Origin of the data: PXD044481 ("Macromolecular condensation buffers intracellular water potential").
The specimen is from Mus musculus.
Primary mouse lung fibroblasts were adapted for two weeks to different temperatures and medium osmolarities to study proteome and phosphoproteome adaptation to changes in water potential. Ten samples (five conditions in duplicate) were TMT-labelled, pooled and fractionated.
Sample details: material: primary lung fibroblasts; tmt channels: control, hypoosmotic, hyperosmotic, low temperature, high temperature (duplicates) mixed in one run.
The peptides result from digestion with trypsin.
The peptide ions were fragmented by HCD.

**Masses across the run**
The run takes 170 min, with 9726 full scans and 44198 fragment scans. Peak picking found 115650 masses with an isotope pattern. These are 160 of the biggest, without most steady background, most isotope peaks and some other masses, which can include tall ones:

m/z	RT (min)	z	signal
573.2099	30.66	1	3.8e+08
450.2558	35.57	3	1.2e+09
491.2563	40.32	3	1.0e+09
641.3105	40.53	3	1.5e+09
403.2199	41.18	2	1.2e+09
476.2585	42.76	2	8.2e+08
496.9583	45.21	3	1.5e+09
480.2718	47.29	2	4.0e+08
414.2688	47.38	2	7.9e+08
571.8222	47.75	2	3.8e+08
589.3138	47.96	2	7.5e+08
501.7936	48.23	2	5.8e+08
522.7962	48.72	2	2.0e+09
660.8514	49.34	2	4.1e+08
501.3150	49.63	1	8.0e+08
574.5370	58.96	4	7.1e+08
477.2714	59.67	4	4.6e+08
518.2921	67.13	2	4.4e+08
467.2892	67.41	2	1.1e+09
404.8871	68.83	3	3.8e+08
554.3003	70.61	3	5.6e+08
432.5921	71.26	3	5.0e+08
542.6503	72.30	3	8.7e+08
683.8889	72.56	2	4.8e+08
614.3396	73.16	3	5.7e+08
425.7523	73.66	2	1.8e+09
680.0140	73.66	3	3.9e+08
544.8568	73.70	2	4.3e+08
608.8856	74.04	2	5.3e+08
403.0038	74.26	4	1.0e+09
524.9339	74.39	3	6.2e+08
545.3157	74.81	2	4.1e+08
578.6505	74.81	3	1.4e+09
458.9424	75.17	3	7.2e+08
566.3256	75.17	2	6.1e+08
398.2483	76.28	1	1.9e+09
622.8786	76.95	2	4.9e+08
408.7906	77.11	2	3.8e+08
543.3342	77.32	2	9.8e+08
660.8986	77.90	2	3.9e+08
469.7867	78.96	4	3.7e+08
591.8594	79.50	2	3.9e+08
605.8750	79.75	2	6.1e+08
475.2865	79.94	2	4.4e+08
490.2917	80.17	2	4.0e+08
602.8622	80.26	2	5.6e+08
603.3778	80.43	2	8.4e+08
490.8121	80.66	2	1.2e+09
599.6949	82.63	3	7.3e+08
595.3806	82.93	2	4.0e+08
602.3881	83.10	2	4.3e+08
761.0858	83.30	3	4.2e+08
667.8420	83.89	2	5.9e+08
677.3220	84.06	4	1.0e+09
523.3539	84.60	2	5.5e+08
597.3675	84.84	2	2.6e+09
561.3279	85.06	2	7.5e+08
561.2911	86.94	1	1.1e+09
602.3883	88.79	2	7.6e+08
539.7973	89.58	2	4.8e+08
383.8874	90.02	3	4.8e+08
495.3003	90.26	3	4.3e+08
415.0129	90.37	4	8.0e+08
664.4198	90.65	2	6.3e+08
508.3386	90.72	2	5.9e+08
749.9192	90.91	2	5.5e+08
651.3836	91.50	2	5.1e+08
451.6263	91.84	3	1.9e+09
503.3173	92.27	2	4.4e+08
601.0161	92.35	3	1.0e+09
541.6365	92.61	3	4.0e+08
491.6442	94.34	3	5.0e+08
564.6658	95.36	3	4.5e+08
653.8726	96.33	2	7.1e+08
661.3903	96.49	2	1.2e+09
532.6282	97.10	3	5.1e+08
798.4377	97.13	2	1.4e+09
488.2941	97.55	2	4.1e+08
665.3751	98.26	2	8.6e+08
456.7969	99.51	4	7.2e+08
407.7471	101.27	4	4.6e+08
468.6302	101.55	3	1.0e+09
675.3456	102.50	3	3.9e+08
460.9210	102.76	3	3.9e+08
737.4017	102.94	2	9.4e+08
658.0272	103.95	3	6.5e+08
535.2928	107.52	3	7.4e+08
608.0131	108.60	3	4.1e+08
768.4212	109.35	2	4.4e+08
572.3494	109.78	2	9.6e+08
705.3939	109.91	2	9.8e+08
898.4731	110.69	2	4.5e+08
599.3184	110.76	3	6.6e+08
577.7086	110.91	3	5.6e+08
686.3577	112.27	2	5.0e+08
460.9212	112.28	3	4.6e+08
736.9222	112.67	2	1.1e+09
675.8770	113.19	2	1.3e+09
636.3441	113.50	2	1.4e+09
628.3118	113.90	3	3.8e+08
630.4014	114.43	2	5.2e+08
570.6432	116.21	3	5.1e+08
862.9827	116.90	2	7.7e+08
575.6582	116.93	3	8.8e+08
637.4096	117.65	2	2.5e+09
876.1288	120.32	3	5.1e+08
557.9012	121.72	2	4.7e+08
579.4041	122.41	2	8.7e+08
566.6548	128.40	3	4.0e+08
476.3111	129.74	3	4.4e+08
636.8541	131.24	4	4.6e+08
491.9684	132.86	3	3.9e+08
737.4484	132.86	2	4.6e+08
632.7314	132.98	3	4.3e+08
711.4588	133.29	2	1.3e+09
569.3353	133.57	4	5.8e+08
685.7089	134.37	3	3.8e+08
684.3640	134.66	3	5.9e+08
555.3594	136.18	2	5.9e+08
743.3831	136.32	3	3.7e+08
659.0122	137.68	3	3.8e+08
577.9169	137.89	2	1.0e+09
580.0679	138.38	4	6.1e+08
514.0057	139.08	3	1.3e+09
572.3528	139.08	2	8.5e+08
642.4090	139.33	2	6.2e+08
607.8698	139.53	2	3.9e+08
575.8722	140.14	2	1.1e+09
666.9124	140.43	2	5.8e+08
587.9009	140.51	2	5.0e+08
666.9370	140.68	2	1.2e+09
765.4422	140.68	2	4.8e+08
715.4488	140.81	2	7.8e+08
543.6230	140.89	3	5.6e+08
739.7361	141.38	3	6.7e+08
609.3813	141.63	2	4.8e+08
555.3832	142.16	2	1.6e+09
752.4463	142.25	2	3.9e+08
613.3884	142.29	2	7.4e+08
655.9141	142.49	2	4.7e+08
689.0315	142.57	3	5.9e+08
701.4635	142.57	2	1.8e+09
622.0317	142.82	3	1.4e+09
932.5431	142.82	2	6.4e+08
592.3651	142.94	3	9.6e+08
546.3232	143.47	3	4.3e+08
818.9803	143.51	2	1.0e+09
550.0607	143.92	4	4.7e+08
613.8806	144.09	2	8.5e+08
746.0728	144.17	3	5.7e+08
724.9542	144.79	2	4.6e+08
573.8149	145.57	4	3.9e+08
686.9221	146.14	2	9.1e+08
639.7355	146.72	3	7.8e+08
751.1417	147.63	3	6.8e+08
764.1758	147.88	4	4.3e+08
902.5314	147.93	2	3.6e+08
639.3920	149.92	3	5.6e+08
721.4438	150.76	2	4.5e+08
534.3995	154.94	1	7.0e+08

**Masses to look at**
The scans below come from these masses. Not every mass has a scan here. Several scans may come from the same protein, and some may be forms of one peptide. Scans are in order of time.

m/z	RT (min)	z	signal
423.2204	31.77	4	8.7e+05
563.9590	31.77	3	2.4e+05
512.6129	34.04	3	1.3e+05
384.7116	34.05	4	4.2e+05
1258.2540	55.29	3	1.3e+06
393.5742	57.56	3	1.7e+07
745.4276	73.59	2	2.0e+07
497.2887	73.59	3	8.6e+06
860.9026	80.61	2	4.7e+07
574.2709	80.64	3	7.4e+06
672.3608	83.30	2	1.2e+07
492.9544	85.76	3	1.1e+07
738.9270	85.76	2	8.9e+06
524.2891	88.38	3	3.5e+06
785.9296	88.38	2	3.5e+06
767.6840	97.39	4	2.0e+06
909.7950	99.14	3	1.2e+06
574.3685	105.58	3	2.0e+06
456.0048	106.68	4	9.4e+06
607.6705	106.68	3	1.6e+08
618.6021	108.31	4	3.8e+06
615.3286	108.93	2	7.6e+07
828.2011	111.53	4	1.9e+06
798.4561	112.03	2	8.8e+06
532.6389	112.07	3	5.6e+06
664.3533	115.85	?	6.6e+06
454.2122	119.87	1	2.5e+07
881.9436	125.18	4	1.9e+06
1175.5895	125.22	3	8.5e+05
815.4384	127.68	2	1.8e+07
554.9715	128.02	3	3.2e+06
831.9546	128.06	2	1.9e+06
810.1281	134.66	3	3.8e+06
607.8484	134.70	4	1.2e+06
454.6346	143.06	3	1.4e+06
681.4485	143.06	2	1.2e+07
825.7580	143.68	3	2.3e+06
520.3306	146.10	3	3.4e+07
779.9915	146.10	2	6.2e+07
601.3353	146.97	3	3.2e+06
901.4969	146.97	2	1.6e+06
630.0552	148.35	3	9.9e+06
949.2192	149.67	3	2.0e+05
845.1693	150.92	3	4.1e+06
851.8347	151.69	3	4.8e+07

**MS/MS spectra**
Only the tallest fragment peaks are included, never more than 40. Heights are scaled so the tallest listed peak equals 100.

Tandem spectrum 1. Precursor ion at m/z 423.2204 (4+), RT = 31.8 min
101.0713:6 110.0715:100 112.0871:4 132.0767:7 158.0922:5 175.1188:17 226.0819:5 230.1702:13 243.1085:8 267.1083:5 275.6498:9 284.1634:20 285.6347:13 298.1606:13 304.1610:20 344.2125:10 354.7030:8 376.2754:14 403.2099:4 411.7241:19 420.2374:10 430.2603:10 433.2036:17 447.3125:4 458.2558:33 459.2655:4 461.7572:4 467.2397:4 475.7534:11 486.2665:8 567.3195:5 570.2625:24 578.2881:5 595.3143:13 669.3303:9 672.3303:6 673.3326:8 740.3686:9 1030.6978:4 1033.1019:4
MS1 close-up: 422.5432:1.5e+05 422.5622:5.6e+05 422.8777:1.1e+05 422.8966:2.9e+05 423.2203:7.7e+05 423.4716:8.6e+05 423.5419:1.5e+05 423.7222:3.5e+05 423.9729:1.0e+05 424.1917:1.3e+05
Rank 1: (+229.16)-NNHLNQAVHEER
Posterior probability: 99%
Peak annotations: imm H at 110.07; b2 at 458.26; y4 at 570.26; y2 at 304.16; b5 2+ at 411.72; y3 at 433.20; y1 at 175.12; b3 at 595.31; y4 2+ at 285.63; b3 2+ at 298.16; whole tag at 230.17; b6 2+ at 475.75; a2 at 430.26; b1 at 344.21; y6 at 740.37; y5 at 669.33; b4 2+ at 354.70; internal NQ at 243.11; imm Q at 101.07; a3 at 567.32; internal HE at 267.11; b3-NH3 at 578.29; y1-NH3 at 158.09; b6-NH3 2+ at 467.24; b5-NH3 2+ at 403.21; imm R-NH3 at 112.09

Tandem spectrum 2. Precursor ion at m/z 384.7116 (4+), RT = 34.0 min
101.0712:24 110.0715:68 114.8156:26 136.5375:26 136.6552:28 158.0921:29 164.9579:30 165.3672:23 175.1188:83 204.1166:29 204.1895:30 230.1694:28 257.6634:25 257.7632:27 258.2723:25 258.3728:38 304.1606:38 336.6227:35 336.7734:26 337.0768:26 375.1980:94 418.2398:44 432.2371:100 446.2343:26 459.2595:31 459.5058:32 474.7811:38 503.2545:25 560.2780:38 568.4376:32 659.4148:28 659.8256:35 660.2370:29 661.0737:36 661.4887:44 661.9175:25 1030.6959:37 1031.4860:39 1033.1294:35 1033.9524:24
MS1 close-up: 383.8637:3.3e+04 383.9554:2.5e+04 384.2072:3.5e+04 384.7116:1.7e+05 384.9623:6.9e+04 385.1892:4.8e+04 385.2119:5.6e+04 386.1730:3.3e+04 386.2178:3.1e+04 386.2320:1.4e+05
Rank 1: (+229.16)-GRHEPGLGGAAER
Posterior probability: 99%
Peak annotations: b6 2+ at 432.24; y3 at 375.20; y1 at 175.12; imm H at 110.07; y6 at 560.28; y2 at 304.16; y1-NH3 at 158.09; whole tag at 230.17; y4 at 446.23; y5 at 503.25

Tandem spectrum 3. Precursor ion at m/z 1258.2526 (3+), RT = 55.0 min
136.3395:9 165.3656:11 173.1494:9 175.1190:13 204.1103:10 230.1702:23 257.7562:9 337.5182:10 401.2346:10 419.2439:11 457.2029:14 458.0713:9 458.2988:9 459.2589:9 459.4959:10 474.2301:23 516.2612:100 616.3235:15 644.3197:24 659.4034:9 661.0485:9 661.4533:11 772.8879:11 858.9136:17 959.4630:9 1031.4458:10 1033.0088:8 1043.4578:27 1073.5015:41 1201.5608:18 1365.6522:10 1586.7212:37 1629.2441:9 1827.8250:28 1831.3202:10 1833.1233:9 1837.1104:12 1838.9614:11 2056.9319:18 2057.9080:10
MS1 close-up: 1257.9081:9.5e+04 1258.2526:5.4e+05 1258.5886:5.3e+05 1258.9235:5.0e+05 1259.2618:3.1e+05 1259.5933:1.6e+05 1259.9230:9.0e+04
Rank 1: no confident match

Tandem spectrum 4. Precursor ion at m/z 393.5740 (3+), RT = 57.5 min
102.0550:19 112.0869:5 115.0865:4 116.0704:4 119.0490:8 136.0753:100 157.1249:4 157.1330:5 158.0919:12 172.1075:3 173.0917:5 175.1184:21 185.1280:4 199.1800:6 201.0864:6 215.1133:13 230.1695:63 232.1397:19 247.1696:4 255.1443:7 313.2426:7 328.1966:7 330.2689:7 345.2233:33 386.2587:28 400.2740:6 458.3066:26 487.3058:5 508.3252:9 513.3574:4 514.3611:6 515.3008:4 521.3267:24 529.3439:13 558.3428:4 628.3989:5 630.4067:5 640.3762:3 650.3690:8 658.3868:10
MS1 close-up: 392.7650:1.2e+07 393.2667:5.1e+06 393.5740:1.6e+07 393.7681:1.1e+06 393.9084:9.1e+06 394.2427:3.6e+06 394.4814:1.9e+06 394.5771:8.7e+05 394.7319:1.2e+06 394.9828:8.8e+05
Rank 1: (+229.16)-GLSYLLAGR
Posterior probability: 90%
Other possibilities: (+229.16)-GLSYLALGR (5%)
Peak annotations (top candidate): imm Y at 136.08; whole tag at 230.17; y1 at 175.12; y2 at 232.14; y5 at 529.34; y2-NH3 at 215.11; y1-NH3 at 158.09; b4 at 650.37; b2 at 400.27; b3 at 487.31; imm R-NH3 at 112.09

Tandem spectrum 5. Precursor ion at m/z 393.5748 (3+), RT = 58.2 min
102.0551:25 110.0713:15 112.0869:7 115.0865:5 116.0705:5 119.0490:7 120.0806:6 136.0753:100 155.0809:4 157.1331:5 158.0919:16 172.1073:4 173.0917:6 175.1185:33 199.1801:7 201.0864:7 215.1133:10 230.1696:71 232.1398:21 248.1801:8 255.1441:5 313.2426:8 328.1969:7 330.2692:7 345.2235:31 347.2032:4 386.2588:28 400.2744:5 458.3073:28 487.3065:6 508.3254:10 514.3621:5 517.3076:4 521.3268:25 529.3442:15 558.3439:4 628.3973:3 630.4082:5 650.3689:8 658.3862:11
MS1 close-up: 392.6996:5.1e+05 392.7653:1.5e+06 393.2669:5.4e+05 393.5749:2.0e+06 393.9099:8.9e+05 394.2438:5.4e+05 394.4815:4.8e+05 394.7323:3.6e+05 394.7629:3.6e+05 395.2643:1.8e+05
Same precursor as scan 4. The peaks in common include scan 4's b2, b3, b4, y1, y2 and y5.
Rank 1: (+229.16)-GLSYLLAGR
Posterior probability: 90%
Other possibilities: (+229.16)-GLSYLALGR (5%)
Peak annotations (top candidate): imm Y at 136.08; whole tag at 230.17; y1 at 175.12; y2 at 232.14; y1-NH3 at 158.09; y5 at 529.34; y2-NH3 at 215.11; b4 at 650.37; imm R-NH3 at 112.09; b3 at 487.31; b2 at 400.27

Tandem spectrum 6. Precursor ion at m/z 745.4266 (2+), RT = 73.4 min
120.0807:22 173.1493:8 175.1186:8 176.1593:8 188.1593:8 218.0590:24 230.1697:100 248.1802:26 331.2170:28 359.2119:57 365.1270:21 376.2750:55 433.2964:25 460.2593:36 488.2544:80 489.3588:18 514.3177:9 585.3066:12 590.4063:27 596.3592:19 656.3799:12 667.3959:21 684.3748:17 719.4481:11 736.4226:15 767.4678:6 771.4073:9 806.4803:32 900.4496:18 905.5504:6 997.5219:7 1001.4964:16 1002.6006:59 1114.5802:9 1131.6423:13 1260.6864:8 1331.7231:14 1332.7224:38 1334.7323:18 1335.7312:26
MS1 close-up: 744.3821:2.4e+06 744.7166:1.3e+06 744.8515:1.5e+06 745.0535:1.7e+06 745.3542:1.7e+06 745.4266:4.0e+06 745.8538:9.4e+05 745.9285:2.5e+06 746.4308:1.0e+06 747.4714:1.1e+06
Rank 1: (+229.16)-EEPVSETLK(+229.16)
Posterior probability: 99%
Peak annotations: whole tag at 230.17; b2 at 488.25; y7 at 1002.60; b1 at 359.21; y1 at 376.28; a2 at 460.26; y5 at 806.48; a1 at 331.22; y3 at 590.41; y2 at 489.36; b6 at 900.45; b4 at 684.37; b7 at 1001.50; prec-H2O 2+ at 736.42; y8 at 1131.64; a4 at 656.38; b3 at 585.31; y4 at 719.45; b5 at 771.41; b8 at 1114.58; y6 at 905.55

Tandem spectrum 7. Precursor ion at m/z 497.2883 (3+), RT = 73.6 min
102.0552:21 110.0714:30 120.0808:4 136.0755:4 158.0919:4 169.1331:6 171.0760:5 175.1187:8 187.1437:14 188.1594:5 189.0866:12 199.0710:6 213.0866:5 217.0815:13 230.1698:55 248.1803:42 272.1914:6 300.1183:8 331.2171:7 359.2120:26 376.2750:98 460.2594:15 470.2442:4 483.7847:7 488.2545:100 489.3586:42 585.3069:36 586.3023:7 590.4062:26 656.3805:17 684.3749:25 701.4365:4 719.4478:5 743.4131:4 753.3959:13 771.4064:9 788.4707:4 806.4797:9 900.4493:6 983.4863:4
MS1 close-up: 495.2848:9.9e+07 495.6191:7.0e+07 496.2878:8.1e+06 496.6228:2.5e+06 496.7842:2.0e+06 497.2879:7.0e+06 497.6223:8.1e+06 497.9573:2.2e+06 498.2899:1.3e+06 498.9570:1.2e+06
Same neutral mass as scan 6, in a different charge state and at about the same time. The peaks in common include scan 6's b4, b5, b6, y1, y2, y3, y4 and y5.
Rank 1: (+229.16)-EEPVSETLK(+229.16)
Posterior probability: 99%
Peak annotations: b2 at 488.25; y1 at 376.28; whole tag at 230.17; y2 at 489.36; b3 at 585.31; b1 at 359.21; y3 at 590.41; b4 at 684.37; imm E at 102.06; a4 at 656.38; a2 at 460.26; b5-H2O at 753.40; internal SE at 217.08; internal SE-CO at 189.09; b5 at 771.41; y5 at 806.48; a1 at 331.22; internal SE-H2O at 199.07; b6 at 900.45; y4 at 719.45; y4-H2O at 701.44; y5-H2O at 788.47; b7-H2O at 983.49; a5 at 743.41; b2-H2O at 470.24

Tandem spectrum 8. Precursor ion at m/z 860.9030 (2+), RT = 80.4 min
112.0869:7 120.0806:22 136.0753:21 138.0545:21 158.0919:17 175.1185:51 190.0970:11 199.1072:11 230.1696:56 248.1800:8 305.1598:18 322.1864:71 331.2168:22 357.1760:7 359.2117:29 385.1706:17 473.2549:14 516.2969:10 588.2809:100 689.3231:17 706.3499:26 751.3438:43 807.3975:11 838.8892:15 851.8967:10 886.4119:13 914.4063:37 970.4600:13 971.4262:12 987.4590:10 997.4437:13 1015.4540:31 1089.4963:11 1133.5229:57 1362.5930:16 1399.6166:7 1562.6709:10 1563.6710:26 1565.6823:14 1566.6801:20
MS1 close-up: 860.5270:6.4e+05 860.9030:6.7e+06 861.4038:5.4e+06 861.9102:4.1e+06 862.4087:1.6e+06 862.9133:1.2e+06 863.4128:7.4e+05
Rank 1: (+229.16)-ENDYYTPTGEFR
Posterior probability: 99%
Peak annotations: b3 at 588.28; y2 at 322.19; y9 at 1133.52; whole tag at 230.17; y1 at 175.12; b4 at 751.34; b5 at 914.41; b6 at 1015.45; b1 at 359.21; y6 at 706.35; imm F at 120.08; a1 at 331.22; imm Y at 136.08; y2-NH3 at 305.16; y1-NH3 at 158.09; y6-NH3 at 689.32; internal PTGE at 385.17; y11 at 1362.59; b2 at 473.25; y8 at 970.46; a5 at 886.41; b6-H2O at 997.44; y7 at 807.40; internal TP at 199.11; a6 at 987.46; prec-H2O 2+ at 851.90; b10 at 1399.62; imm R-NH3 at 112.09; internal TPTG at 357.18

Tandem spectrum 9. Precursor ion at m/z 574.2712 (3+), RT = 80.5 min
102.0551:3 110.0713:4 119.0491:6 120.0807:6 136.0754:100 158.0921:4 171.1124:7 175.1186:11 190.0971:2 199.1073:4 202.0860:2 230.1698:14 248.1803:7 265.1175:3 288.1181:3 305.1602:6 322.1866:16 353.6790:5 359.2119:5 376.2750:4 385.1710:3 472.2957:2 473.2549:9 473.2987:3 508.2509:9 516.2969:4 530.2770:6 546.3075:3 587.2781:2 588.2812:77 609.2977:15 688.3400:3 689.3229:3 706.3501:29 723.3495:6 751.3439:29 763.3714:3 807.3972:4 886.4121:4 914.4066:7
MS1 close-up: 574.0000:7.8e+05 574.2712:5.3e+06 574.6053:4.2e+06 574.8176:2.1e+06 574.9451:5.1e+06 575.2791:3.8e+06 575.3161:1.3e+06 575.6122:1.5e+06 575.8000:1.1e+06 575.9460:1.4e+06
Same neutral mass as scan 8, in a different charge state and at about the same time. The peaks in common include scan 8's b2, b3, b4, b5, y1, y2, y6 and y7.
Rank 1: (+229.16)-ENDYYTPTGEFR
Posterior probability: 99%
Peak annotations: imm Y at 136.08; b3 at 588.28; b4 at 751.34; y6 at 706.35; y2 at 322.19; y5 at 609.30; whole tag at 230.17; y1 at 175.12; b2 at 473.25; y4 at 508.25; internal TP-CO at 171.11; b5 at 914.41; a4 at 723.35; imm F at 120.08; y2-NH3 at 305.16; b1 at 359.21; y6 2+ at 353.68; a5 at 886.41; y1-NH3 at 158.09; internal TP at 199.11; y7 at 807.40; internal PTGE at 385.17; imm E at 102.06; y6-NH3 at 689.32; internal TGE at 288.12; y6-H2O at 688.34; internal YT at 265.12

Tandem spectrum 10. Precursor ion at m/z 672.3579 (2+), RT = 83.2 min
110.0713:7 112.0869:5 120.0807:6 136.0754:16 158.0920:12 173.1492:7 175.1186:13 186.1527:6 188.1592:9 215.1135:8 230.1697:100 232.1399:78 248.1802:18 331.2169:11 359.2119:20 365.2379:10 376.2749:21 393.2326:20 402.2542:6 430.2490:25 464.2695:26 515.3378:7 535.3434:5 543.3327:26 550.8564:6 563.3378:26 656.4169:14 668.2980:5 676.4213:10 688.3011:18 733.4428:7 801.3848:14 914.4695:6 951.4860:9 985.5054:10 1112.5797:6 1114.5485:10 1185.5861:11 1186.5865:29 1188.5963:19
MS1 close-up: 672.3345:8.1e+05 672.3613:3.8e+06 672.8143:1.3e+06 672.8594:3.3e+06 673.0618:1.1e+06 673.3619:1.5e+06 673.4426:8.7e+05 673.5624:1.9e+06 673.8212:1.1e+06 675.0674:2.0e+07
Rank 1: (+229.16)-YAVIGTYDGR
Posterior probability: 99%
Peak annotations: whole tag at 230.17; y2 at 232.14; b3 at 563.34; b2 at 464.27; b1 at 393.23; imm Y at 136.08; y1 at 175.12; y1-NH3 at 158.09; a1 at 365.24; b4 at 676.42; y9 at 951.49; y2-NH3 at 215.11; b5 at 733.44; b8 at 1112.58; y6 at 668.30; a3 at 535.34; imm R-NH3 at 112.09

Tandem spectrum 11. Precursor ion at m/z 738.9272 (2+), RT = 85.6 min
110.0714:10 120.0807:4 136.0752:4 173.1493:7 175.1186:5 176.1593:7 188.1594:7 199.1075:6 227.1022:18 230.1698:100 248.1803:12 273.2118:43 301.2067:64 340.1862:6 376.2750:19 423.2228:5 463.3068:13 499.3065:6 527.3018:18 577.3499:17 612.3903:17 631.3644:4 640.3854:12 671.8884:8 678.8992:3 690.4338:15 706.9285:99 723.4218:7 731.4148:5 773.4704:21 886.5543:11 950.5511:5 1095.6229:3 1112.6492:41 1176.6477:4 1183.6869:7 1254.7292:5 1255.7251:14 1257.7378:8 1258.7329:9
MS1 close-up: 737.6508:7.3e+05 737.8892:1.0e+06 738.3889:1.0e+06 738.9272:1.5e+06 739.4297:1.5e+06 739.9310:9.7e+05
Rank 1: (+229.16)-APEIM(+15.99)LNSK(+229.16)
Posterior probability: 99%
Peak annotations: whole tag at 230.17; prec-CH4SO 2+ at 706.93; b1 at 301.21; a1 at 273.21; y8-CH4SO at 1112.65; y5-CH4SO at 773.47; y1 at 376.28; b3 at 527.30; a4 at 612.39; y3 at 577.35; y4 at 690.43; y2 at 463.31; b4 at 640.39; y6-CH4SO at 886.55; b5-CH4SO at 723.42; a3 at 499.31; internal PEI at 340.19; y6 at 950.55; y8 at 1176.65

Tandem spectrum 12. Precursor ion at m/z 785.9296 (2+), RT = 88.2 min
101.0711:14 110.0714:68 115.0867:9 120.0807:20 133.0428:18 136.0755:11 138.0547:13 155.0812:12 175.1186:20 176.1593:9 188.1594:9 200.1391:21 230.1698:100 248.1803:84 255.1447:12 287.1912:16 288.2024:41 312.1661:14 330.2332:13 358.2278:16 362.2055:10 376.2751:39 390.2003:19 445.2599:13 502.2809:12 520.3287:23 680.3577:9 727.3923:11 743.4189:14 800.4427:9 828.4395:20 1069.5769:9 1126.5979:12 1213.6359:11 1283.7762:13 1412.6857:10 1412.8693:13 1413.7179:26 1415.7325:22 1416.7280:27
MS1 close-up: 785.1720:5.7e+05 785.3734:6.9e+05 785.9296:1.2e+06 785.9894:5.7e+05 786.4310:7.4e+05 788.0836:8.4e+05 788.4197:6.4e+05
Rank 1: (+229.16)-GASGPAGTPGLFGPR
Posterior probability: 99%
Peak annotations: whole tag at 230.17; b8 at 828.44; imm F at 120.08; y1 at 175.12; b1 at 287.19; b2 at 358.23; y7 at 743.42; y3-NH3 at 312.17; b3 at 445.26; a2 at 330.23; b4 at 502.28; y12 at 1126.60; y2-NH3 at 255.14; y13 at 1213.64; b7 at 727.39; y11 at 1069.58; a8 at 800.44

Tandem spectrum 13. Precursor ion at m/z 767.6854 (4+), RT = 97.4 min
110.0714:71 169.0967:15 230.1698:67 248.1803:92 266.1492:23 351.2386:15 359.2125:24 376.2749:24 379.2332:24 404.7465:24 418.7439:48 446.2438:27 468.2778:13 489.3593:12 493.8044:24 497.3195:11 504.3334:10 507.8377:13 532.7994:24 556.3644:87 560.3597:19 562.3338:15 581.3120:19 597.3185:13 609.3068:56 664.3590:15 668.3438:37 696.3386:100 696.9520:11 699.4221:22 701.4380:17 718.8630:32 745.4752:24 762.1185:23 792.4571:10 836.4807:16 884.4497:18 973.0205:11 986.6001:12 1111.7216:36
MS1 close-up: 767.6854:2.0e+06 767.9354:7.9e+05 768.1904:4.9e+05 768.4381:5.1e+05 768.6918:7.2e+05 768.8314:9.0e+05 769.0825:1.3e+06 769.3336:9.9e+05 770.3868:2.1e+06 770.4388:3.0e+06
Rank 1: (+229.16)-LVQEHVEEQDAAPPALPPK(+229.16)PSK(+229.16)
Posterior probability: 90%
Peak annotations: y6 2+ at 556.36; imm H at 110.07; whole tag at 230.17; b5 2+ at 418.74; y6 at 1111.72; b10 2+ at 718.86; y10 2+ at 745.48; y1 at 376.27; internal PPAL at 379.23; b7 2+ at 532.80; internal APP at 266.15; b4 at 699.42; y3 at 560.36; b5 at 836.48; internal AP at 169.10; b8 2+ at 597.32; b6 2+ at 468.28; y5 2+ at 507.84; y10 3+ at 497.32; y9 2+ at 696.95

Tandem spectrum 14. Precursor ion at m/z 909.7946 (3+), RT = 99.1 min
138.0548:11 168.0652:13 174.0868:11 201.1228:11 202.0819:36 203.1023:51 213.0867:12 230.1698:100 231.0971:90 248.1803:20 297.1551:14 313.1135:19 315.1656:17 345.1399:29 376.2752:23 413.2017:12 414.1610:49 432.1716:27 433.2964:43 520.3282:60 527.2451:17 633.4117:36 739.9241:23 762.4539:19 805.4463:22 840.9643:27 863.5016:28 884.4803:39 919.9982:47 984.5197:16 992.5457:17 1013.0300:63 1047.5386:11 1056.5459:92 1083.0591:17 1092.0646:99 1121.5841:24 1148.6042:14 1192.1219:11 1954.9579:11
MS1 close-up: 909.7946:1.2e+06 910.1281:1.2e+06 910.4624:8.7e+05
Rank 1: TENSLASGEASAMK(+229.16)EETELSGK(+229.16)
Posterior probability: 99%
Peak annotations: whole tag at 230.17; y17 2+ at 1092.06; y16 2+ at 1056.55; b2 at 231.10; y15 2+ at 1013.03; y3 at 520.33; a2 at 203.10; b4-H2O at 414.16; y13 2+ at 920.00; y2 at 433.30; y12 2+ at 884.48; internal NS at 202.08; y4 at 633.41; b3 at 345.14; y6 at 863.50; b4 at 432.17; y11 2+ at 840.96; y8 at 1121.58; y1 at 376.28; y9 2+ at 739.92; y10 2+ at 805.45; y5 at 762.45; y17-H2O 2+ at 1083.06; internal NSL at 315.17; b5-H2O at 527.25; y7 at 992.55; y14 2+ at 984.52; y18 2+ at 1148.60; internal NSL-H2O at 297.16; b2-H2O at 213.09; internal SL at 201.12; y16-H2O 2+ at 1047.54; internal NS-CO at 174.09; y19 2+ at 1192.12

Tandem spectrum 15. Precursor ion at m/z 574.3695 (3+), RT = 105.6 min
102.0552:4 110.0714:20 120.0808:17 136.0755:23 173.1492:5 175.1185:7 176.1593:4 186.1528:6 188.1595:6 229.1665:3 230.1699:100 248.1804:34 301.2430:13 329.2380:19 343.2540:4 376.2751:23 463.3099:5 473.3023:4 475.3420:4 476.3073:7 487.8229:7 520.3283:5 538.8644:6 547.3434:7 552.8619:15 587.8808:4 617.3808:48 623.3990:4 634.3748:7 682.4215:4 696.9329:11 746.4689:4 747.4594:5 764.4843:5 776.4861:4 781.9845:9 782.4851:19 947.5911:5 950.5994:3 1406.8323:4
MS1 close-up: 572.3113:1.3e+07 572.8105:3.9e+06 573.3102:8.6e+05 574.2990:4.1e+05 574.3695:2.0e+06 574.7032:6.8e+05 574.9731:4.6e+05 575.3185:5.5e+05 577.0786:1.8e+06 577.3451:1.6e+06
Rank 1: (+229.16)-VFASLK(+229.16)PGSK(+229.16)
Posterior probability: 99%
Peak annotations: whole tag at 230.17; y4 at 617.38; y1 at 376.28; b1 at 329.24; imm F at 120.08; b6 2+ at 552.86; a1 at 301.24; y9 2+ at 696.93; b4 at 634.37; b2 at 476.31; y5 2+ at 487.82; b3 at 547.34; y2 at 463.31; b5 at 747.46; y3 at 520.33; y8 2+ at 623.40; y7 2+ at 587.88

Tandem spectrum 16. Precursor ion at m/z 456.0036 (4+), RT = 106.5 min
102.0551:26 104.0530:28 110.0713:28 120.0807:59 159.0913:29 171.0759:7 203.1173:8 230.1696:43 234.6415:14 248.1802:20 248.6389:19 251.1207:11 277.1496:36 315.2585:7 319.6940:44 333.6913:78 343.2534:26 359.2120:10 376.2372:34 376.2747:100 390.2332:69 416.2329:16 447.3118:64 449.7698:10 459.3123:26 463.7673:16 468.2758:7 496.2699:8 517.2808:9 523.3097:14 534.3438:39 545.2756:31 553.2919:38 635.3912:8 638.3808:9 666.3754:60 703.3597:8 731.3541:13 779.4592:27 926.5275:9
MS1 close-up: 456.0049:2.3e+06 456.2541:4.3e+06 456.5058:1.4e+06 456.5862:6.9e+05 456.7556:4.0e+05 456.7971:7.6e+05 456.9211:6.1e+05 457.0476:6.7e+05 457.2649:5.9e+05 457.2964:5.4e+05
Rank 1: (+229.16)-EHGLIFMETSAK(+229.16)
Posterior probability: 99%
Peak annotations: y1 at 376.27; b4 2+ at 333.69; b5 2+ at 390.23; y2 at 447.31; b4 at 666.38; imm F at 120.08; whole tag at 230.17; y3 at 534.34; b3 at 553.29; b3 2+ at 277.15; imm H at 110.07; imm M at 104.05; b5 at 779.46; imm E at 102.06; b2 2+ at 248.64; b6 2+ at 463.77; b1 at 359.21; a4 at 638.38; b6 at 926.53; y4 at 635.39; b2 at 496.27; a2 at 468.28

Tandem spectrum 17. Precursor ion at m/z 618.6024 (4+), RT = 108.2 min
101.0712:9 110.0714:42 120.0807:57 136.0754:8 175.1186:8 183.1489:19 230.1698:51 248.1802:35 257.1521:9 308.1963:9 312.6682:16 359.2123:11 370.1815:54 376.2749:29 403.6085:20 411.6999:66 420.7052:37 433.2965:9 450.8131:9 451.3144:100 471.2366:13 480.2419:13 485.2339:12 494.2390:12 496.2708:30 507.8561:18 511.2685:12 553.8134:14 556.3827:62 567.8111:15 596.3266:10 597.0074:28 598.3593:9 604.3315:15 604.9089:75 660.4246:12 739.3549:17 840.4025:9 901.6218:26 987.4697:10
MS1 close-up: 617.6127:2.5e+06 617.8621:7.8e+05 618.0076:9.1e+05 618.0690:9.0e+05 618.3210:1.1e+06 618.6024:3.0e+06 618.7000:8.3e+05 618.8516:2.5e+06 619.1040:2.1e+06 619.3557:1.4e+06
Rank 1: (+229.16)-EHQDTFFEPPLPAK(+229.16)K(+229.16)
Posterior probability: 99%
Peak annotations: y4 2+ at 451.31; y7 2+ at 604.91; b5-H2O 2+ at 411.70; y6 2+ at 556.38; imm F at 120.08; b4 2+ at 370.18; whole tag at 230.17; imm H at 110.07; b5 2+ at 420.71; b2 at 496.27; y1 at 376.27; y4 at 901.62; y7 3+ at 403.61; y5 2+ at 507.86; b4 at 739.35; b3 2+ at 312.67; b6 2+ at 494.24; y8-H2O 2+ at 660.42; b6-H2O 2+ at 485.23; b1 at 359.21; b6 at 987.47; imm Q at 101.07; b5 at 840.40; internal PPL at 308.20

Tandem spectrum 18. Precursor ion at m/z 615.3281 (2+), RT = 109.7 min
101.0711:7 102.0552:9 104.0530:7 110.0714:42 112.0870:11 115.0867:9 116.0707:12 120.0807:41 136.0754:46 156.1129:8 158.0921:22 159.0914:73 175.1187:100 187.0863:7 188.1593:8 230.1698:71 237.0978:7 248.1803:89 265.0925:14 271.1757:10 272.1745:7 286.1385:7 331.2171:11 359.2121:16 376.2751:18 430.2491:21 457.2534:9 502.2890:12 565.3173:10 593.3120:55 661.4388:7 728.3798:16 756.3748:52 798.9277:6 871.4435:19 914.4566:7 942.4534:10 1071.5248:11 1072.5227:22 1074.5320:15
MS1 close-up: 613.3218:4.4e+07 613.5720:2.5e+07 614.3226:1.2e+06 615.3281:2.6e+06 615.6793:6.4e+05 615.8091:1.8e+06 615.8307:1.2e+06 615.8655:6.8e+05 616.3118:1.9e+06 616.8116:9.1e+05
Rank 1: (+229.16)-EAYYWLR
Posterior probability: 99%
Peak annotations: y1 at 175.12; imm W at 159.09; whole tag at 230.17; b3 at 593.31; b4 at 756.37; imm Y at 136.08; y1-NH3 at 158.09; b2 at 430.25; y6 at 871.44; a4 at 728.38; b1 at 359.21; a1 at 331.22; imm R-NH3 at 112.09; b5 at 942.45; y2-NH3 at 271.18; a3 at 565.32; imm E at 102.06; y3-NH3 at 457.25; a5 at 914.46

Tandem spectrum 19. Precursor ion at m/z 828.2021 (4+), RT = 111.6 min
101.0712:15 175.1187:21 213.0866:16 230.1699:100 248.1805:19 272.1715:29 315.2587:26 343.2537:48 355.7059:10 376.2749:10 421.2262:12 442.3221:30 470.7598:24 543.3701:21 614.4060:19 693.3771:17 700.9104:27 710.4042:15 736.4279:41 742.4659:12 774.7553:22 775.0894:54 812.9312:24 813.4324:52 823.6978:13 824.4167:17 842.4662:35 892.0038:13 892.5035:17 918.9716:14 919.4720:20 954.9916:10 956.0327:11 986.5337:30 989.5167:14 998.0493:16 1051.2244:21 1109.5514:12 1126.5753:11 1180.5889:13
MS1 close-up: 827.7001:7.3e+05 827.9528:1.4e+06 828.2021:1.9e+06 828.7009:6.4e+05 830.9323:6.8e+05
Rank 1: (+229.16)-IVTAQEN(+0.98)GK(+229.16)APDVQTVAGEVMGPQRPR via the M+2 peak
Posterior probability: 90%
Peak annotations: whole tag at 230.17; y20 3+ 13C at 775.09; y15 2+ 13C at 813.43; b1 at 343.25; b10 2+ at 736.43; b12 2+ at 842.47; b7 at 986.53; b2 at 442.32; y2 at 272.17; b9 2+ at 700.91; a1 at 315.26; y8 2+ at 470.76; y15 2+ at 812.93; y20 3+ at 774.76; b3 at 543.37; y1 at 175.12; y17 2+ 13C at 919.47; b4 at 614.41; b13 2+ 13C at 892.50; y6-NH3 at 693.38; y7-NH3 at 824.42; b15-NH3 2+ at 998.05; internal PD at 213.09; imm Q at 101.07; y6 at 710.40; y17 2+ at 918.97; b13 2+ at 892.00; y11-NH3 at 1180.59; b5 at 742.47; y10-NH3 at 1109.55; y7 2+ at 421.23; y10 at 1126.58; b14 2+ at 956.03; y6 2+ at 355.71

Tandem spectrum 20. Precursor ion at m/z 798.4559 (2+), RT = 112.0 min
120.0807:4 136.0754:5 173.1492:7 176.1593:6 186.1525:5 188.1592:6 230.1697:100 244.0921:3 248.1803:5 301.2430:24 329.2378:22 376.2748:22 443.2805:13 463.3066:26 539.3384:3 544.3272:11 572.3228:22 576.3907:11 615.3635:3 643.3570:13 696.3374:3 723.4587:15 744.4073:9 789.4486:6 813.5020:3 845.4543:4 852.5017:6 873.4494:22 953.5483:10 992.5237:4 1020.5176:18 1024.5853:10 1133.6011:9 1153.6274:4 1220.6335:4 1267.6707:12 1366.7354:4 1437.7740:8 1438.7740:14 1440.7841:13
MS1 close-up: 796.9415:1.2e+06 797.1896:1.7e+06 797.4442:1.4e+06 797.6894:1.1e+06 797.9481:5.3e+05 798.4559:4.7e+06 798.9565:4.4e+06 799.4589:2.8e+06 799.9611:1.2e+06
Rank 1: (+229.16)-VNEATEFLSK(+229.16)
Posterior probability: 99%
Peak annotations: whole tag at 230.17; y2 at 463.31; a1 at 301.24; y1 at 376.27; b6 at 873.45; b1 at 329.24; b3 at 572.32; b7 at 1020.52; y4 at 723.46; b4 at 643.36; b2 at 443.28; y9 at 1267.67; y3 at 576.39; a3 at 544.33; y6 at 953.55; y7 at 1024.59; b8 at 1133.60; b5 at 744.41; y5 at 852.50; prec-H2O 2+ at 789.45; a6 at 845.45; imm F at 120.08; y8 at 1153.63; a7 at 992.52; b9 at 1220.63; a4 at 615.36; internal NE at 244.09

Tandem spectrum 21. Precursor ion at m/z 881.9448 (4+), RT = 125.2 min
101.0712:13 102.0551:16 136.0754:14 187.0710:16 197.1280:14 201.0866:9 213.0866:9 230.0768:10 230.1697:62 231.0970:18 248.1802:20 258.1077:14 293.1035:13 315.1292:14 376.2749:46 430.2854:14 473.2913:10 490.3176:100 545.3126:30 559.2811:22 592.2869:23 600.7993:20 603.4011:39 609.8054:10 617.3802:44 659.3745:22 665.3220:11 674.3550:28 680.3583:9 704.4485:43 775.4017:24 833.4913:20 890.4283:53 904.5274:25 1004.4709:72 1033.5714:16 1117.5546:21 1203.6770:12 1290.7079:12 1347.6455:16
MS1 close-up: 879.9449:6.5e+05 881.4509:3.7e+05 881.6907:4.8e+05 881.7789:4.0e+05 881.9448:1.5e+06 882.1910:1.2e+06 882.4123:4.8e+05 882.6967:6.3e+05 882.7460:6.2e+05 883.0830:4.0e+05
Rank 1: (+229.16)-TVDETDNLTEVSSGEQLDASGLEAETLNK(+229.16) via the M+1 peak
Posterior probability: 98%
Peak annotations: y2 at 490.32; b7 at 1004.47; whole tag at 230.17; b6 at 890.43; y1 at 376.27; y4 at 704.45; y3 at 603.40; b3 at 545.31; b4 at 674.36; y6 at 904.53; b5 at 775.40; b8 at 1117.55; y5 at 833.49; internal ET at 231.10; internal GE at 187.07; y7 at 1033.57; b10 at 1347.65; imm E at 102.06; b2 at 430.29; internal EQ at 258.11; internal GEQ at 315.13; imm Q at 101.07; y10 at 1290.71; y9 at 1203.68; y2-NH3 at 473.29; internal DN at 230.08; internal ET-H2O at 213.09; internal EA at 201.09

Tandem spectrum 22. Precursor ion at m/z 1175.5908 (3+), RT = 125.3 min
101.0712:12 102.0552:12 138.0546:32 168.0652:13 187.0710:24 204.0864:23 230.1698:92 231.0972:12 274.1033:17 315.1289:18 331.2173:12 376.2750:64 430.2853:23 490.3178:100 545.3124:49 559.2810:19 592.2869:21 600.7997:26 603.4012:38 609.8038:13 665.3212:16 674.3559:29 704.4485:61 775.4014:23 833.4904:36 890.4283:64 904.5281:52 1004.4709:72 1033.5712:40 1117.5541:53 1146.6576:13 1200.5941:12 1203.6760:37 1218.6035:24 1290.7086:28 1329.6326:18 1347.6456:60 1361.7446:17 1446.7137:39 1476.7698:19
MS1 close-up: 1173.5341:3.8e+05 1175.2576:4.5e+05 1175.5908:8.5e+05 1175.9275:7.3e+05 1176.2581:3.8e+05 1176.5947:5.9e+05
Rank 1: (+229.16)-TVDETDNLTEVSSGEQLDASGLEAETLNK(+229.16) via the M+1 peak
Posterior probability: 99%
Peak annotations: y2 at 490.32; whole tag at 230.17; b7 at 1004.47; y1 at 376.28; b6 at 890.43; y4 at 704.45; b10 at 1347.65; b8 at 1117.55; y6 at 904.53; b3 at 545.31; y7 at 1033.57; b11 at 1446.71; y3 at 603.40; y9 at 1203.68; y5 at 833.49; b4 at 674.36; y10 at 1290.71; internal GE at 187.07; b9 at 1218.60; b2 at 430.29; b5 at 775.40; y12 at 1476.77; b10-H2O at 1329.63; internal GEQ at 315.13; y11 at 1361.74; internal SGE at 274.10; y8 at 1146.66; b9-H2O at 1200.59; imm Q at 101.07; internal ET at 231.10; imm E at 102.06; b1 at 331.22

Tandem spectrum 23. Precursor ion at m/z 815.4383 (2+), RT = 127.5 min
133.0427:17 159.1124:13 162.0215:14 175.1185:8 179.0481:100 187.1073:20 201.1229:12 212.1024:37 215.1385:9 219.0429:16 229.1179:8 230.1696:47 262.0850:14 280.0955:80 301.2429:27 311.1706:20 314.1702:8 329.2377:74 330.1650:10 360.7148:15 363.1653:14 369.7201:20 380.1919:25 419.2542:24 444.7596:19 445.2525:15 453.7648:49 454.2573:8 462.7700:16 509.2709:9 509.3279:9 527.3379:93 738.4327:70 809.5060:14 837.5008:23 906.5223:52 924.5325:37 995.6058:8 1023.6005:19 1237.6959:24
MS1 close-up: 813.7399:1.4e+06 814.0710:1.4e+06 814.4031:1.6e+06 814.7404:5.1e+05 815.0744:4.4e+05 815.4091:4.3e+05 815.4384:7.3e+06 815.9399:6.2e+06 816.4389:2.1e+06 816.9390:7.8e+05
Rank 1: unassigned

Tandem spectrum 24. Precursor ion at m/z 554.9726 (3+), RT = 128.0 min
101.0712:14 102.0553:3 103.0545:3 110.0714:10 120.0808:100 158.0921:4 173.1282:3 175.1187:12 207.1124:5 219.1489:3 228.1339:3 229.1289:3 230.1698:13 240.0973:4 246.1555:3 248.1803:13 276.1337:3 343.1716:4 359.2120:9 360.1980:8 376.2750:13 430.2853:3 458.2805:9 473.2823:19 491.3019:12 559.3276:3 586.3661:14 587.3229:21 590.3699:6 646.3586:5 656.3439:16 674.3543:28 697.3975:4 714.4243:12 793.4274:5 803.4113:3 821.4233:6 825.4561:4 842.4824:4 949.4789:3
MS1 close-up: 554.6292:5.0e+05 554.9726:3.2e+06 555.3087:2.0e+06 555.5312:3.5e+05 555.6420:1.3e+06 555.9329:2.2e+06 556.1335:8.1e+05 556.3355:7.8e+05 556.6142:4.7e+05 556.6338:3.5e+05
Rank 1: (+229.16)-EVESFQQLLNAR
Posterior probability: 99%
Peak annotations: imm F at 120.08; b4 at 674.35; b3 at 587.32; y4 at 473.28; b4-H2O at 656.34; imm Q at 101.07; y5 at 586.37; whole tag at 230.17; y6 at 714.42; y1 at 175.12; b2 at 458.28; b1 at 359.21; y3 at 360.20; b5 at 821.42; a4 at 646.36; a5 at 793.43; y7-NH3 at 825.46; y3-NH3 at 343.17; y1-NH3 at 158.09; y6-NH3 at 697.40; y7 at 842.48; y2 at 246.16; a3 at 559.33; y2-NH3 at 229.13; b6 at 949.48; internal LN at 228.13; internal FQ at 276.13; b5-H2O at 803.41; imm E at 102.06; a2 at 430.29

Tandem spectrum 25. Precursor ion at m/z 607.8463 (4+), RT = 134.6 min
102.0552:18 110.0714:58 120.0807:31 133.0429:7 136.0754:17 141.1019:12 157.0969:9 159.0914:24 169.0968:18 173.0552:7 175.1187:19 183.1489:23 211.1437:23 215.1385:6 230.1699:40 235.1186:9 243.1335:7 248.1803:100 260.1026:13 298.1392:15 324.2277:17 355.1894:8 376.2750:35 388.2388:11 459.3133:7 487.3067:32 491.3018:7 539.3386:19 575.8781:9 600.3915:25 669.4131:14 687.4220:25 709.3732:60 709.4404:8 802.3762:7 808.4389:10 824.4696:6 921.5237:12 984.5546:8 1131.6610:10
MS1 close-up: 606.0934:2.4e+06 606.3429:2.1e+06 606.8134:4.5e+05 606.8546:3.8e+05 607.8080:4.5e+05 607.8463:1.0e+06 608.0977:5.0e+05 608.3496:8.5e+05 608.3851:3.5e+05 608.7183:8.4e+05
Rank 1: (+229.16)-GTVISPAELEAPILVPHTAQR
Posterior probability: 99%
Peak annotations: y6 at 709.37; imm H at 110.07; whole tag at 230.17; b3 at 487.31; b4 at 600.39; b5 at 687.42; y1 at 175.12; imm E at 102.06; internal PIL at 324.23; internal PAE at 298.14; b5-H2O at 669.41; y8 at 921.52; b2 at 388.24; y10 at 1131.66; y7 at 808.44; y6 2+ at 355.19; b8 at 984.55; a3 at 459.31

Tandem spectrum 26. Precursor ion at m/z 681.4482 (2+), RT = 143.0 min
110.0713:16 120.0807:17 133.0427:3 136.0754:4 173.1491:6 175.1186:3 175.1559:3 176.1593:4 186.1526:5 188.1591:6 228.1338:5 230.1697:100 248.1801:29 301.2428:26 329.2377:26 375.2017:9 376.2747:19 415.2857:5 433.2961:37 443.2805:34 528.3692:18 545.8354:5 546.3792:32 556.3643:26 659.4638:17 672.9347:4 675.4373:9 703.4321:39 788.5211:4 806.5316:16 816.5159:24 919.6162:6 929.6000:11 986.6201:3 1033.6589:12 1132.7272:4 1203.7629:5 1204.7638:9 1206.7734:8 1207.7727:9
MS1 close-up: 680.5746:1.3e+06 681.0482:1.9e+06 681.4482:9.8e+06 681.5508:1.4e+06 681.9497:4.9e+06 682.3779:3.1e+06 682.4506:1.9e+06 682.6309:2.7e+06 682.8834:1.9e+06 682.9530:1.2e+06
Rank 1: (+229.16)-VNLFILGK(+229.16)
Posterior probability: 99%
Peak annotations: whole tag at 230.17; b4 at 703.43; y2 at 433.30; b2 at 443.28; y3 at 546.38; b3 at 556.36; b1 at 329.24; a1 at 301.24; b5 at 816.52; y1 at 376.27; a3 at 528.37; y4 at 659.46; imm F at 120.08; y5 at 806.53; y7 at 1033.66; b6 at 929.60; a4 at 675.44; internal NLF at 375.20; y6 at 919.62; a2 at 415.29; internal NL at 228.13; a5 at 788.52; prec-NH3 2+ at 672.93; b7 at 986.62

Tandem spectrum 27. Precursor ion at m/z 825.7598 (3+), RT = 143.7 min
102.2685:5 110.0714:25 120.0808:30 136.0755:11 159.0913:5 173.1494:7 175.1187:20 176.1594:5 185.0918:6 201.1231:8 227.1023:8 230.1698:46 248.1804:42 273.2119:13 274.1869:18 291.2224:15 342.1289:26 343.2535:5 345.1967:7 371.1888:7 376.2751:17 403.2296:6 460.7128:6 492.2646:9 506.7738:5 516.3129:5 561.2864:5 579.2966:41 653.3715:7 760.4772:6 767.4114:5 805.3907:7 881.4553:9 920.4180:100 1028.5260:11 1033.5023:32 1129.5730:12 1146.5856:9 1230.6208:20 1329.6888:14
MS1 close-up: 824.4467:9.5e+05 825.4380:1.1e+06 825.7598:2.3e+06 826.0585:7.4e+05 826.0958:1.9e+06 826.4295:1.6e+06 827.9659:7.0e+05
Rank 1: (+229.16)-DFSPEDIIVTTFNNHIEVR
Posterior probability: 99%
Peak annotations: b6 at 920.42; whole tag at 230.17; b3 at 579.30; b7 at 1033.50; imm F at 120.08; internal PED at 342.13; imm H at 110.07; y10 at 1230.62; y1 at 175.12; y2 at 274.19; y11 at 1329.69; y9 at 1129.57; y8 at 1028.53; y7 at 881.46; b8 at 1146.59; b2 at 492.26; internal PE at 227.10; internal VT at 201.12; b5 at 805.39; b1 at 345.20; y5 at 653.37; y3 at 403.23; internal SP at 185.09; y4 at 516.31; b3-H2O at 561.29; y6 at 767.41

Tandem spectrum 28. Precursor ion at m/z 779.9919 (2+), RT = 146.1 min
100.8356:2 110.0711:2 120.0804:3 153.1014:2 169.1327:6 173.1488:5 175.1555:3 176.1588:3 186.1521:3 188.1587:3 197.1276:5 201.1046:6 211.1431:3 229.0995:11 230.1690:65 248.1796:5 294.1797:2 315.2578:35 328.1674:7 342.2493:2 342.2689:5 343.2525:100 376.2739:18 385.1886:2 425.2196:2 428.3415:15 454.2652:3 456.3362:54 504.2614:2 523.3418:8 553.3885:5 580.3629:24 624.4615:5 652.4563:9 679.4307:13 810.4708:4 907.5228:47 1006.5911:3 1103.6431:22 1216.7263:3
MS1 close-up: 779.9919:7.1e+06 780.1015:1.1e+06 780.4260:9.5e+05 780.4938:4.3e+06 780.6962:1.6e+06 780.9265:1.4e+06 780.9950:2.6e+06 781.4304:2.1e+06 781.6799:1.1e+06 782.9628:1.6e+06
Rank 1: (+229.16)-LIPVPMVGFK(+229.16)
Posterior probability: 99%
Peak annotations: b1 at 343.25; whole tag at 230.17; b2 at 456.34; y6 at 907.52; a1 at 315.26; y3 at 580.36; y8 at 1103.64; y1 at 376.27; a2 at 428.34; y4 at 679.43; internal PM at 229.10; b4 at 652.46; y2 at 523.34; internal VPM at 328.17; internal PM-CO at 201.10; internal PV-CO at 169.13; internal PV at 197.13; a4 at 624.46; b3 at 553.39; y5 at 810.47; y7 at 1006.59; internal IP at 211.14; imm F at 120.08; y9 at 1216.73; y6 2+ at 454.27; internal PVPM at 425.22; internal PMVG at 385.19; internal PVP at 294.18

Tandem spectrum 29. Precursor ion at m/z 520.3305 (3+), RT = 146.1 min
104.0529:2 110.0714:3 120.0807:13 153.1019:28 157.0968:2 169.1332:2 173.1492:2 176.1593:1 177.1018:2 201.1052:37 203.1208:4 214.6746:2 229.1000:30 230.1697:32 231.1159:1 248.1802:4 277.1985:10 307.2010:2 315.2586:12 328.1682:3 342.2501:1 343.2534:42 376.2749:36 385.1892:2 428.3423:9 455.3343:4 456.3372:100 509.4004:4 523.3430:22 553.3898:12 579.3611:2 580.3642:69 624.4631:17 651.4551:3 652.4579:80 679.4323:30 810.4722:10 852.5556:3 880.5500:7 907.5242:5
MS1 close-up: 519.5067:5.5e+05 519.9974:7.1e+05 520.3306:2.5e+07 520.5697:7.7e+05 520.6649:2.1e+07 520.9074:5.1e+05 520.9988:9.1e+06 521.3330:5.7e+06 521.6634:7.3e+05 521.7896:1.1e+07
Same neutral mass as scan 28, at another charge and at about the same time. Shared peaks include that scan's b3, b4, y1, y2, y3, y4, y5 and y6.
Rank 1: (+229.16)-LIPVPMVGFK(+229.16)
Posterior probability: 99%
Peak annotations: b2 at 456.34; b4 at 652.46; y3 at 580.36; b1 at 343.25; internal PM-CO at 201.11; y1 at 376.27; whole tag at 230.17; y4 at 679.43; internal PM at 229.10; y2 at 523.34; a4 at 624.46; imm F at 120.08; b3 at 553.39; a1 at 315.26; y5 at 810.47; a2 at 428.34; b6 at 880.55; y6 at 907.52; internal MV-CO at 203.12; a6 at 852.56; internal VPM at 328.17; imm M at 104.05; internal PMVG at 385.19; internal VG at 157.10; internal MV at 231.12

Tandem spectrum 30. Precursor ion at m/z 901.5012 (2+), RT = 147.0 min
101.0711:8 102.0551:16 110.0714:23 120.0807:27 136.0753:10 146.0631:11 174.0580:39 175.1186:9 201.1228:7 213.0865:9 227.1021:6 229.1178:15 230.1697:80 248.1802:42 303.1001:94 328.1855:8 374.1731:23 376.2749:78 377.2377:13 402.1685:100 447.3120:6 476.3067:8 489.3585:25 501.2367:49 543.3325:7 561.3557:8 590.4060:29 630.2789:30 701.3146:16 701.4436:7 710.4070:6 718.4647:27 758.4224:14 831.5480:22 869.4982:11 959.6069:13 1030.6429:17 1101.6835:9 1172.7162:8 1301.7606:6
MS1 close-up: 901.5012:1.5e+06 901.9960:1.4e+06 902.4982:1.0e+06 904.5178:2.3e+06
Rank 1: (+42.01)-MEVVEAAAQLQTLK(+229.16)
Posterior probability: 99%
Peak annotations: b3 at 402.17; b2 at 303.10; whole tag at 230.17; y1 at 376.27; b4 at 501.24; b1 at 174.06; b5 at 630.28; y3 at 590.41; y4 at 718.46; y2 at 489.36; a3 at 374.17; y5 at 831.55; y7 at 1030.64; b6 at 701.31; imm E at 102.06; internal EV at 229.12; y6 at 959.61; a1 at 146.06; y8 at 1101.68; internal EVV at 328.19; imm Q at 101.07; y9 at 1172.72; internal EV-CO at 201.12; y4-NH3 at 701.44; y10 at 1301.76

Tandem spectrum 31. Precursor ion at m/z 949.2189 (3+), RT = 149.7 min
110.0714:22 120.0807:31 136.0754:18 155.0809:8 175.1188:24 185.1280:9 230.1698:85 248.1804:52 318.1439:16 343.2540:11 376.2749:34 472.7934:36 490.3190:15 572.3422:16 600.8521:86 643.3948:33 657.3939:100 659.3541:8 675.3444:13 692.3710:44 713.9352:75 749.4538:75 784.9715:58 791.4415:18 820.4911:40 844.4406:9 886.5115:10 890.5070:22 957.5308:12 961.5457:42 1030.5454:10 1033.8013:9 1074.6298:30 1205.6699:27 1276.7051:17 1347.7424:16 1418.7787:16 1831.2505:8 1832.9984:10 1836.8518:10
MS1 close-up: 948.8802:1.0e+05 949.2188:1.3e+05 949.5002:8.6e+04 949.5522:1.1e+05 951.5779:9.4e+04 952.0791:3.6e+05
Rank 1: (+229.16)-ELK(+229.16)DAGAGLLAAAMIAVVPGYISR via the M+1 peak
Posterior probability: 98%
Peak annotations: b9 2+ at 657.39; b8 2+ at 600.85; whole tag at 230.17; b10 2+ at 713.94; b11 2+ at 749.45; b12 2+ at 784.97; y6 at 692.37; y9 at 961.55; b13 2+ at 820.49; b4 2+ at 472.79; y10 at 1074.63; y11 at 1205.67; y1 at 175.12; y8 at 890.51; imm Y at 136.08; y7 at 791.44; y12 at 1276.71; y13 at 1347.74; b7 2+ at 572.34; y14 at 1418.78; internal PGY at 318.14; y6-NH3 at 675.34; internal LA at 185.13; internal PG at 155.08

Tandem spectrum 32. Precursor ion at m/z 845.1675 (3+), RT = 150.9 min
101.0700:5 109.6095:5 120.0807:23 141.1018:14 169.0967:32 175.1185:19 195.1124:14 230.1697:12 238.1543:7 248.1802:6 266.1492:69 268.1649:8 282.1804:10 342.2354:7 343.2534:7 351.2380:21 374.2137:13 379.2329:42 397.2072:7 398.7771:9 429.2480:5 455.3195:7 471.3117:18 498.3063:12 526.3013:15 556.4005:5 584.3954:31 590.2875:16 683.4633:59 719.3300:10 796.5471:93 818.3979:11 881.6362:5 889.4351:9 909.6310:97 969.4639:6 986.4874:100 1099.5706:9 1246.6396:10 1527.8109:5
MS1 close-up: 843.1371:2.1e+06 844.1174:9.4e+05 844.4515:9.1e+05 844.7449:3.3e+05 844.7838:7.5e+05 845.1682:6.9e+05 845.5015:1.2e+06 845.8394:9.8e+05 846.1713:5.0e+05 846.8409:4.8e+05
Rank 1: (+229.16)-LQLVLLPPALFIPAVESEAQR
Posterior probability: 99%
Peak annotations: y9 at 986.49; b6 at 909.63; b5 at 796.55; internal PPA at 266.15; b4 at 683.46; internal LPPA at 379.23; internal PA at 169.10; b3 at 584.40; imm F at 120.08; y1 at 175.12; b2 at 471.31; y5 at 590.29; internal PPALF at 526.30; internal PP at 195.11; internal PA-CO at 141.10; y3 at 374.21; whole tag at 230.17; y7 at 818.40; internal PAL at 282.18; y6 at 719.33; y11 at 1246.64; y10 at 1099.57; y8 at 889.44; internal PAV at 268.16; b1 at 343.25; internal PAVE at 397.21; y9-NH3 at 969.46; a3 at 556.40; internal PALF at 429.25; y14 at 1527.81; a6 at 881.64; imm Q at 101.07

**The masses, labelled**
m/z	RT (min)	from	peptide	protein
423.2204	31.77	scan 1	(+229.16)-NNHLNQAVHEER	Ralbp1
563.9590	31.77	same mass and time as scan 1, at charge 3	(+229.16)-NNHLNQAVHEER	Ralbp1
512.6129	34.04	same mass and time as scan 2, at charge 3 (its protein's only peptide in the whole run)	(+229.16)-GRHEPGLGGAAER	Terf2 (rests on one peptide)
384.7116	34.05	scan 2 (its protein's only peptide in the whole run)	(+229.16)-GRHEPGLGGAAER	Terf2 (rests on one peptide)
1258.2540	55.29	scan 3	unassigned	-
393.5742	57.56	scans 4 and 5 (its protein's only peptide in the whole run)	(+229.16)-GLSYLLAGR	Pex16 (rests on one peptide)
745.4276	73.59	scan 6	(+229.16)-EEPVSETLK(+229.16)	Col4a6
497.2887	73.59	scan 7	(+229.16)-EEPVSETLK(+229.16)	Col4a6
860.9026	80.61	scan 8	(+229.16)-ENDYYTPTGEFR	Stt3a
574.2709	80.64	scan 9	(+229.16)-ENDYYTPTGEFR	Stt3a
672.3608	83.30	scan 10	(+229.16)-YAVIGTYDGR	Wdr44
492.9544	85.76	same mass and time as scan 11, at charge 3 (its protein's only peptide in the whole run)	(+229.16)-APEIM(+15.99)LNSK(+229.16)	Mapk1 (or a close relative) (rests on one peptide)
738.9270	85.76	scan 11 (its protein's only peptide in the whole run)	(+229.16)-APEIM(+15.99)LNSK(+229.16)	Mapk1 (or a close relative) (rests on one peptide)
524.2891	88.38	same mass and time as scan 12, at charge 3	(+229.16)-GASGPAGTPGLFGPR	Col4a6
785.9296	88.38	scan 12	(+229.16)-GASGPAGTPGLFGPR	Col4a6
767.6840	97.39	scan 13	(+229.16)-LVQEHVEEQDAAPPALPPK(+229.16)PSK(+229.16)	Pik3r2
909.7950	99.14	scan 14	TENSLASGEASAMK(+229.16)EETELSGK(+229.16)	Sart3
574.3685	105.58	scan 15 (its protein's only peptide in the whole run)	(+229.16)-VFASLK(+229.16)PGSK(+229.16)	Kics2 (rests on one peptide)
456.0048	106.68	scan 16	(+229.16)-EHGLIFMETSAK(+229.16)	Rab2a (or a close relative)
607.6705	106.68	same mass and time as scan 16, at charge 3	(+229.16)-EHGLIFMETSAK(+229.16)	Rab2a (or a close relative)
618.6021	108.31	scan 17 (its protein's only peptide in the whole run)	(+229.16)-EHQDTFFEPPLPAK(+229.16)K(+229.16)	Paox (rests on one peptide)
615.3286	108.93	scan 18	(+229.16)-EAYYWLR	Stt3a
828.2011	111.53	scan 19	(+229.16)-IVTAQEN(+0.98)GK(+229.16)APDVQTVAGEVMGPQRPR via the M+2 peak	Wdr44
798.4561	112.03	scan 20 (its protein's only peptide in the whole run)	(+229.16)-VNEATEFLSK(+229.16)	Parp4 (rests on one peptide)
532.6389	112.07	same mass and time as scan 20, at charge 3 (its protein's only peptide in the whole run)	(+229.16)-VNEATEFLSK(+229.16)	Parp4 (rests on one peptide)
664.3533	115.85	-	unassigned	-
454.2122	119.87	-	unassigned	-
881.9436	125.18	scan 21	(+229.16)-TVDETDNLTEVSSGEQLDASGLEAETLNK(+229.16) via the M+1 peak	Wdr44
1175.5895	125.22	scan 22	(+229.16)-TVDETDNLTEVSSGEQLDASGLEAETLNK(+229.16) via the M+1 peak	Wdr44
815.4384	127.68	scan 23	unassigned	-
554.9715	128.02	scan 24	(+229.16)-EVESFQQLLNAR	Vps52
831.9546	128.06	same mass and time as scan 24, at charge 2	(+229.16)-EVESFQQLLNAR	Vps52
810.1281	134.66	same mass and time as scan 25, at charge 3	(+229.16)-GTVISPAELEAPILVPHTAQR	Vps52
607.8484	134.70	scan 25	(+229.16)-GTVISPAELEAPILVPHTAQR	Vps52
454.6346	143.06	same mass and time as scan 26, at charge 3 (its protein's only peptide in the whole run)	(+229.16)-VNLFILGK(+229.16)	Arhgap5 (rests on one peptide)
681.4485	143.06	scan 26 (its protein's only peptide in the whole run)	(+229.16)-VNLFILGK(+229.16)	Arhgap5 (rests on one peptide)
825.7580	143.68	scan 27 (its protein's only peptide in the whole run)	(+229.16)-DFSPEDIIVTTFNNHIEVR	Hspb7 (rests on one peptide)
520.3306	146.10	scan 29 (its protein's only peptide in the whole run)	(+229.16)-LIPVPMVGFK(+229.16)	Nup54 (rests on one peptide)
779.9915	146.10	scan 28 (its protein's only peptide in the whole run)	(+229.16)-LIPVPMVGFK(+229.16)	Nup54 (rests on one peptide)
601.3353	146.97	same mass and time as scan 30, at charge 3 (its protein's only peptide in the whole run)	(+42.01)-MEVVEAAAQLQTLK(+229.16)	Naf1 (rests on one peptide)
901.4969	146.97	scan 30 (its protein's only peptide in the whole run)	(+42.01)-MEVVEAAAQLQTLK(+229.16)	Naf1 (rests on one peptide)
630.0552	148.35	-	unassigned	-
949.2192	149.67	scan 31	(+229.16)-ELK(+229.16)DAGAGLLAAAMIAVVPGYISR via the M+1 peak	Stt3a
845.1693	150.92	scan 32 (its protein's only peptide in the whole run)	(+229.16)-LQLVLLPPALFIPAVESEAQR	Dpp9 (rests on one peptide)
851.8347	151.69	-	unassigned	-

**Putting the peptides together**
- Scans 6, 7 and 12: 2 peptides of Type IV collagen alpha 6 chain (Col4a6, Q9ESQ1). These scans cover residues 522-536 and 1665-1673 of its 1691 residues.
- Scans 8, 9, 18 and 31: 3 peptides of Dolichyl-diphosphooligosaccharide--protein glycosyltransferase subunit STT3A (Stt3a, P46978). These scans cover residues 137-160, 507-513 and 614-625 of its 705 residues.
- Scans 10, 19, 21 and 22: 3 peptides of WD repeat-containing protein 44 (Wdr44, Q6NVE8). These scans cover residues 153-181, 317-343 and 708-717 of its 915 residues.
- Scans 24 and 25: 2 peptides of Vacuolar protein sorting-associated protein 52 homolog (Vps52, Q8C754). These scans cover residues 351-371 and 585-596 of its 723 residues.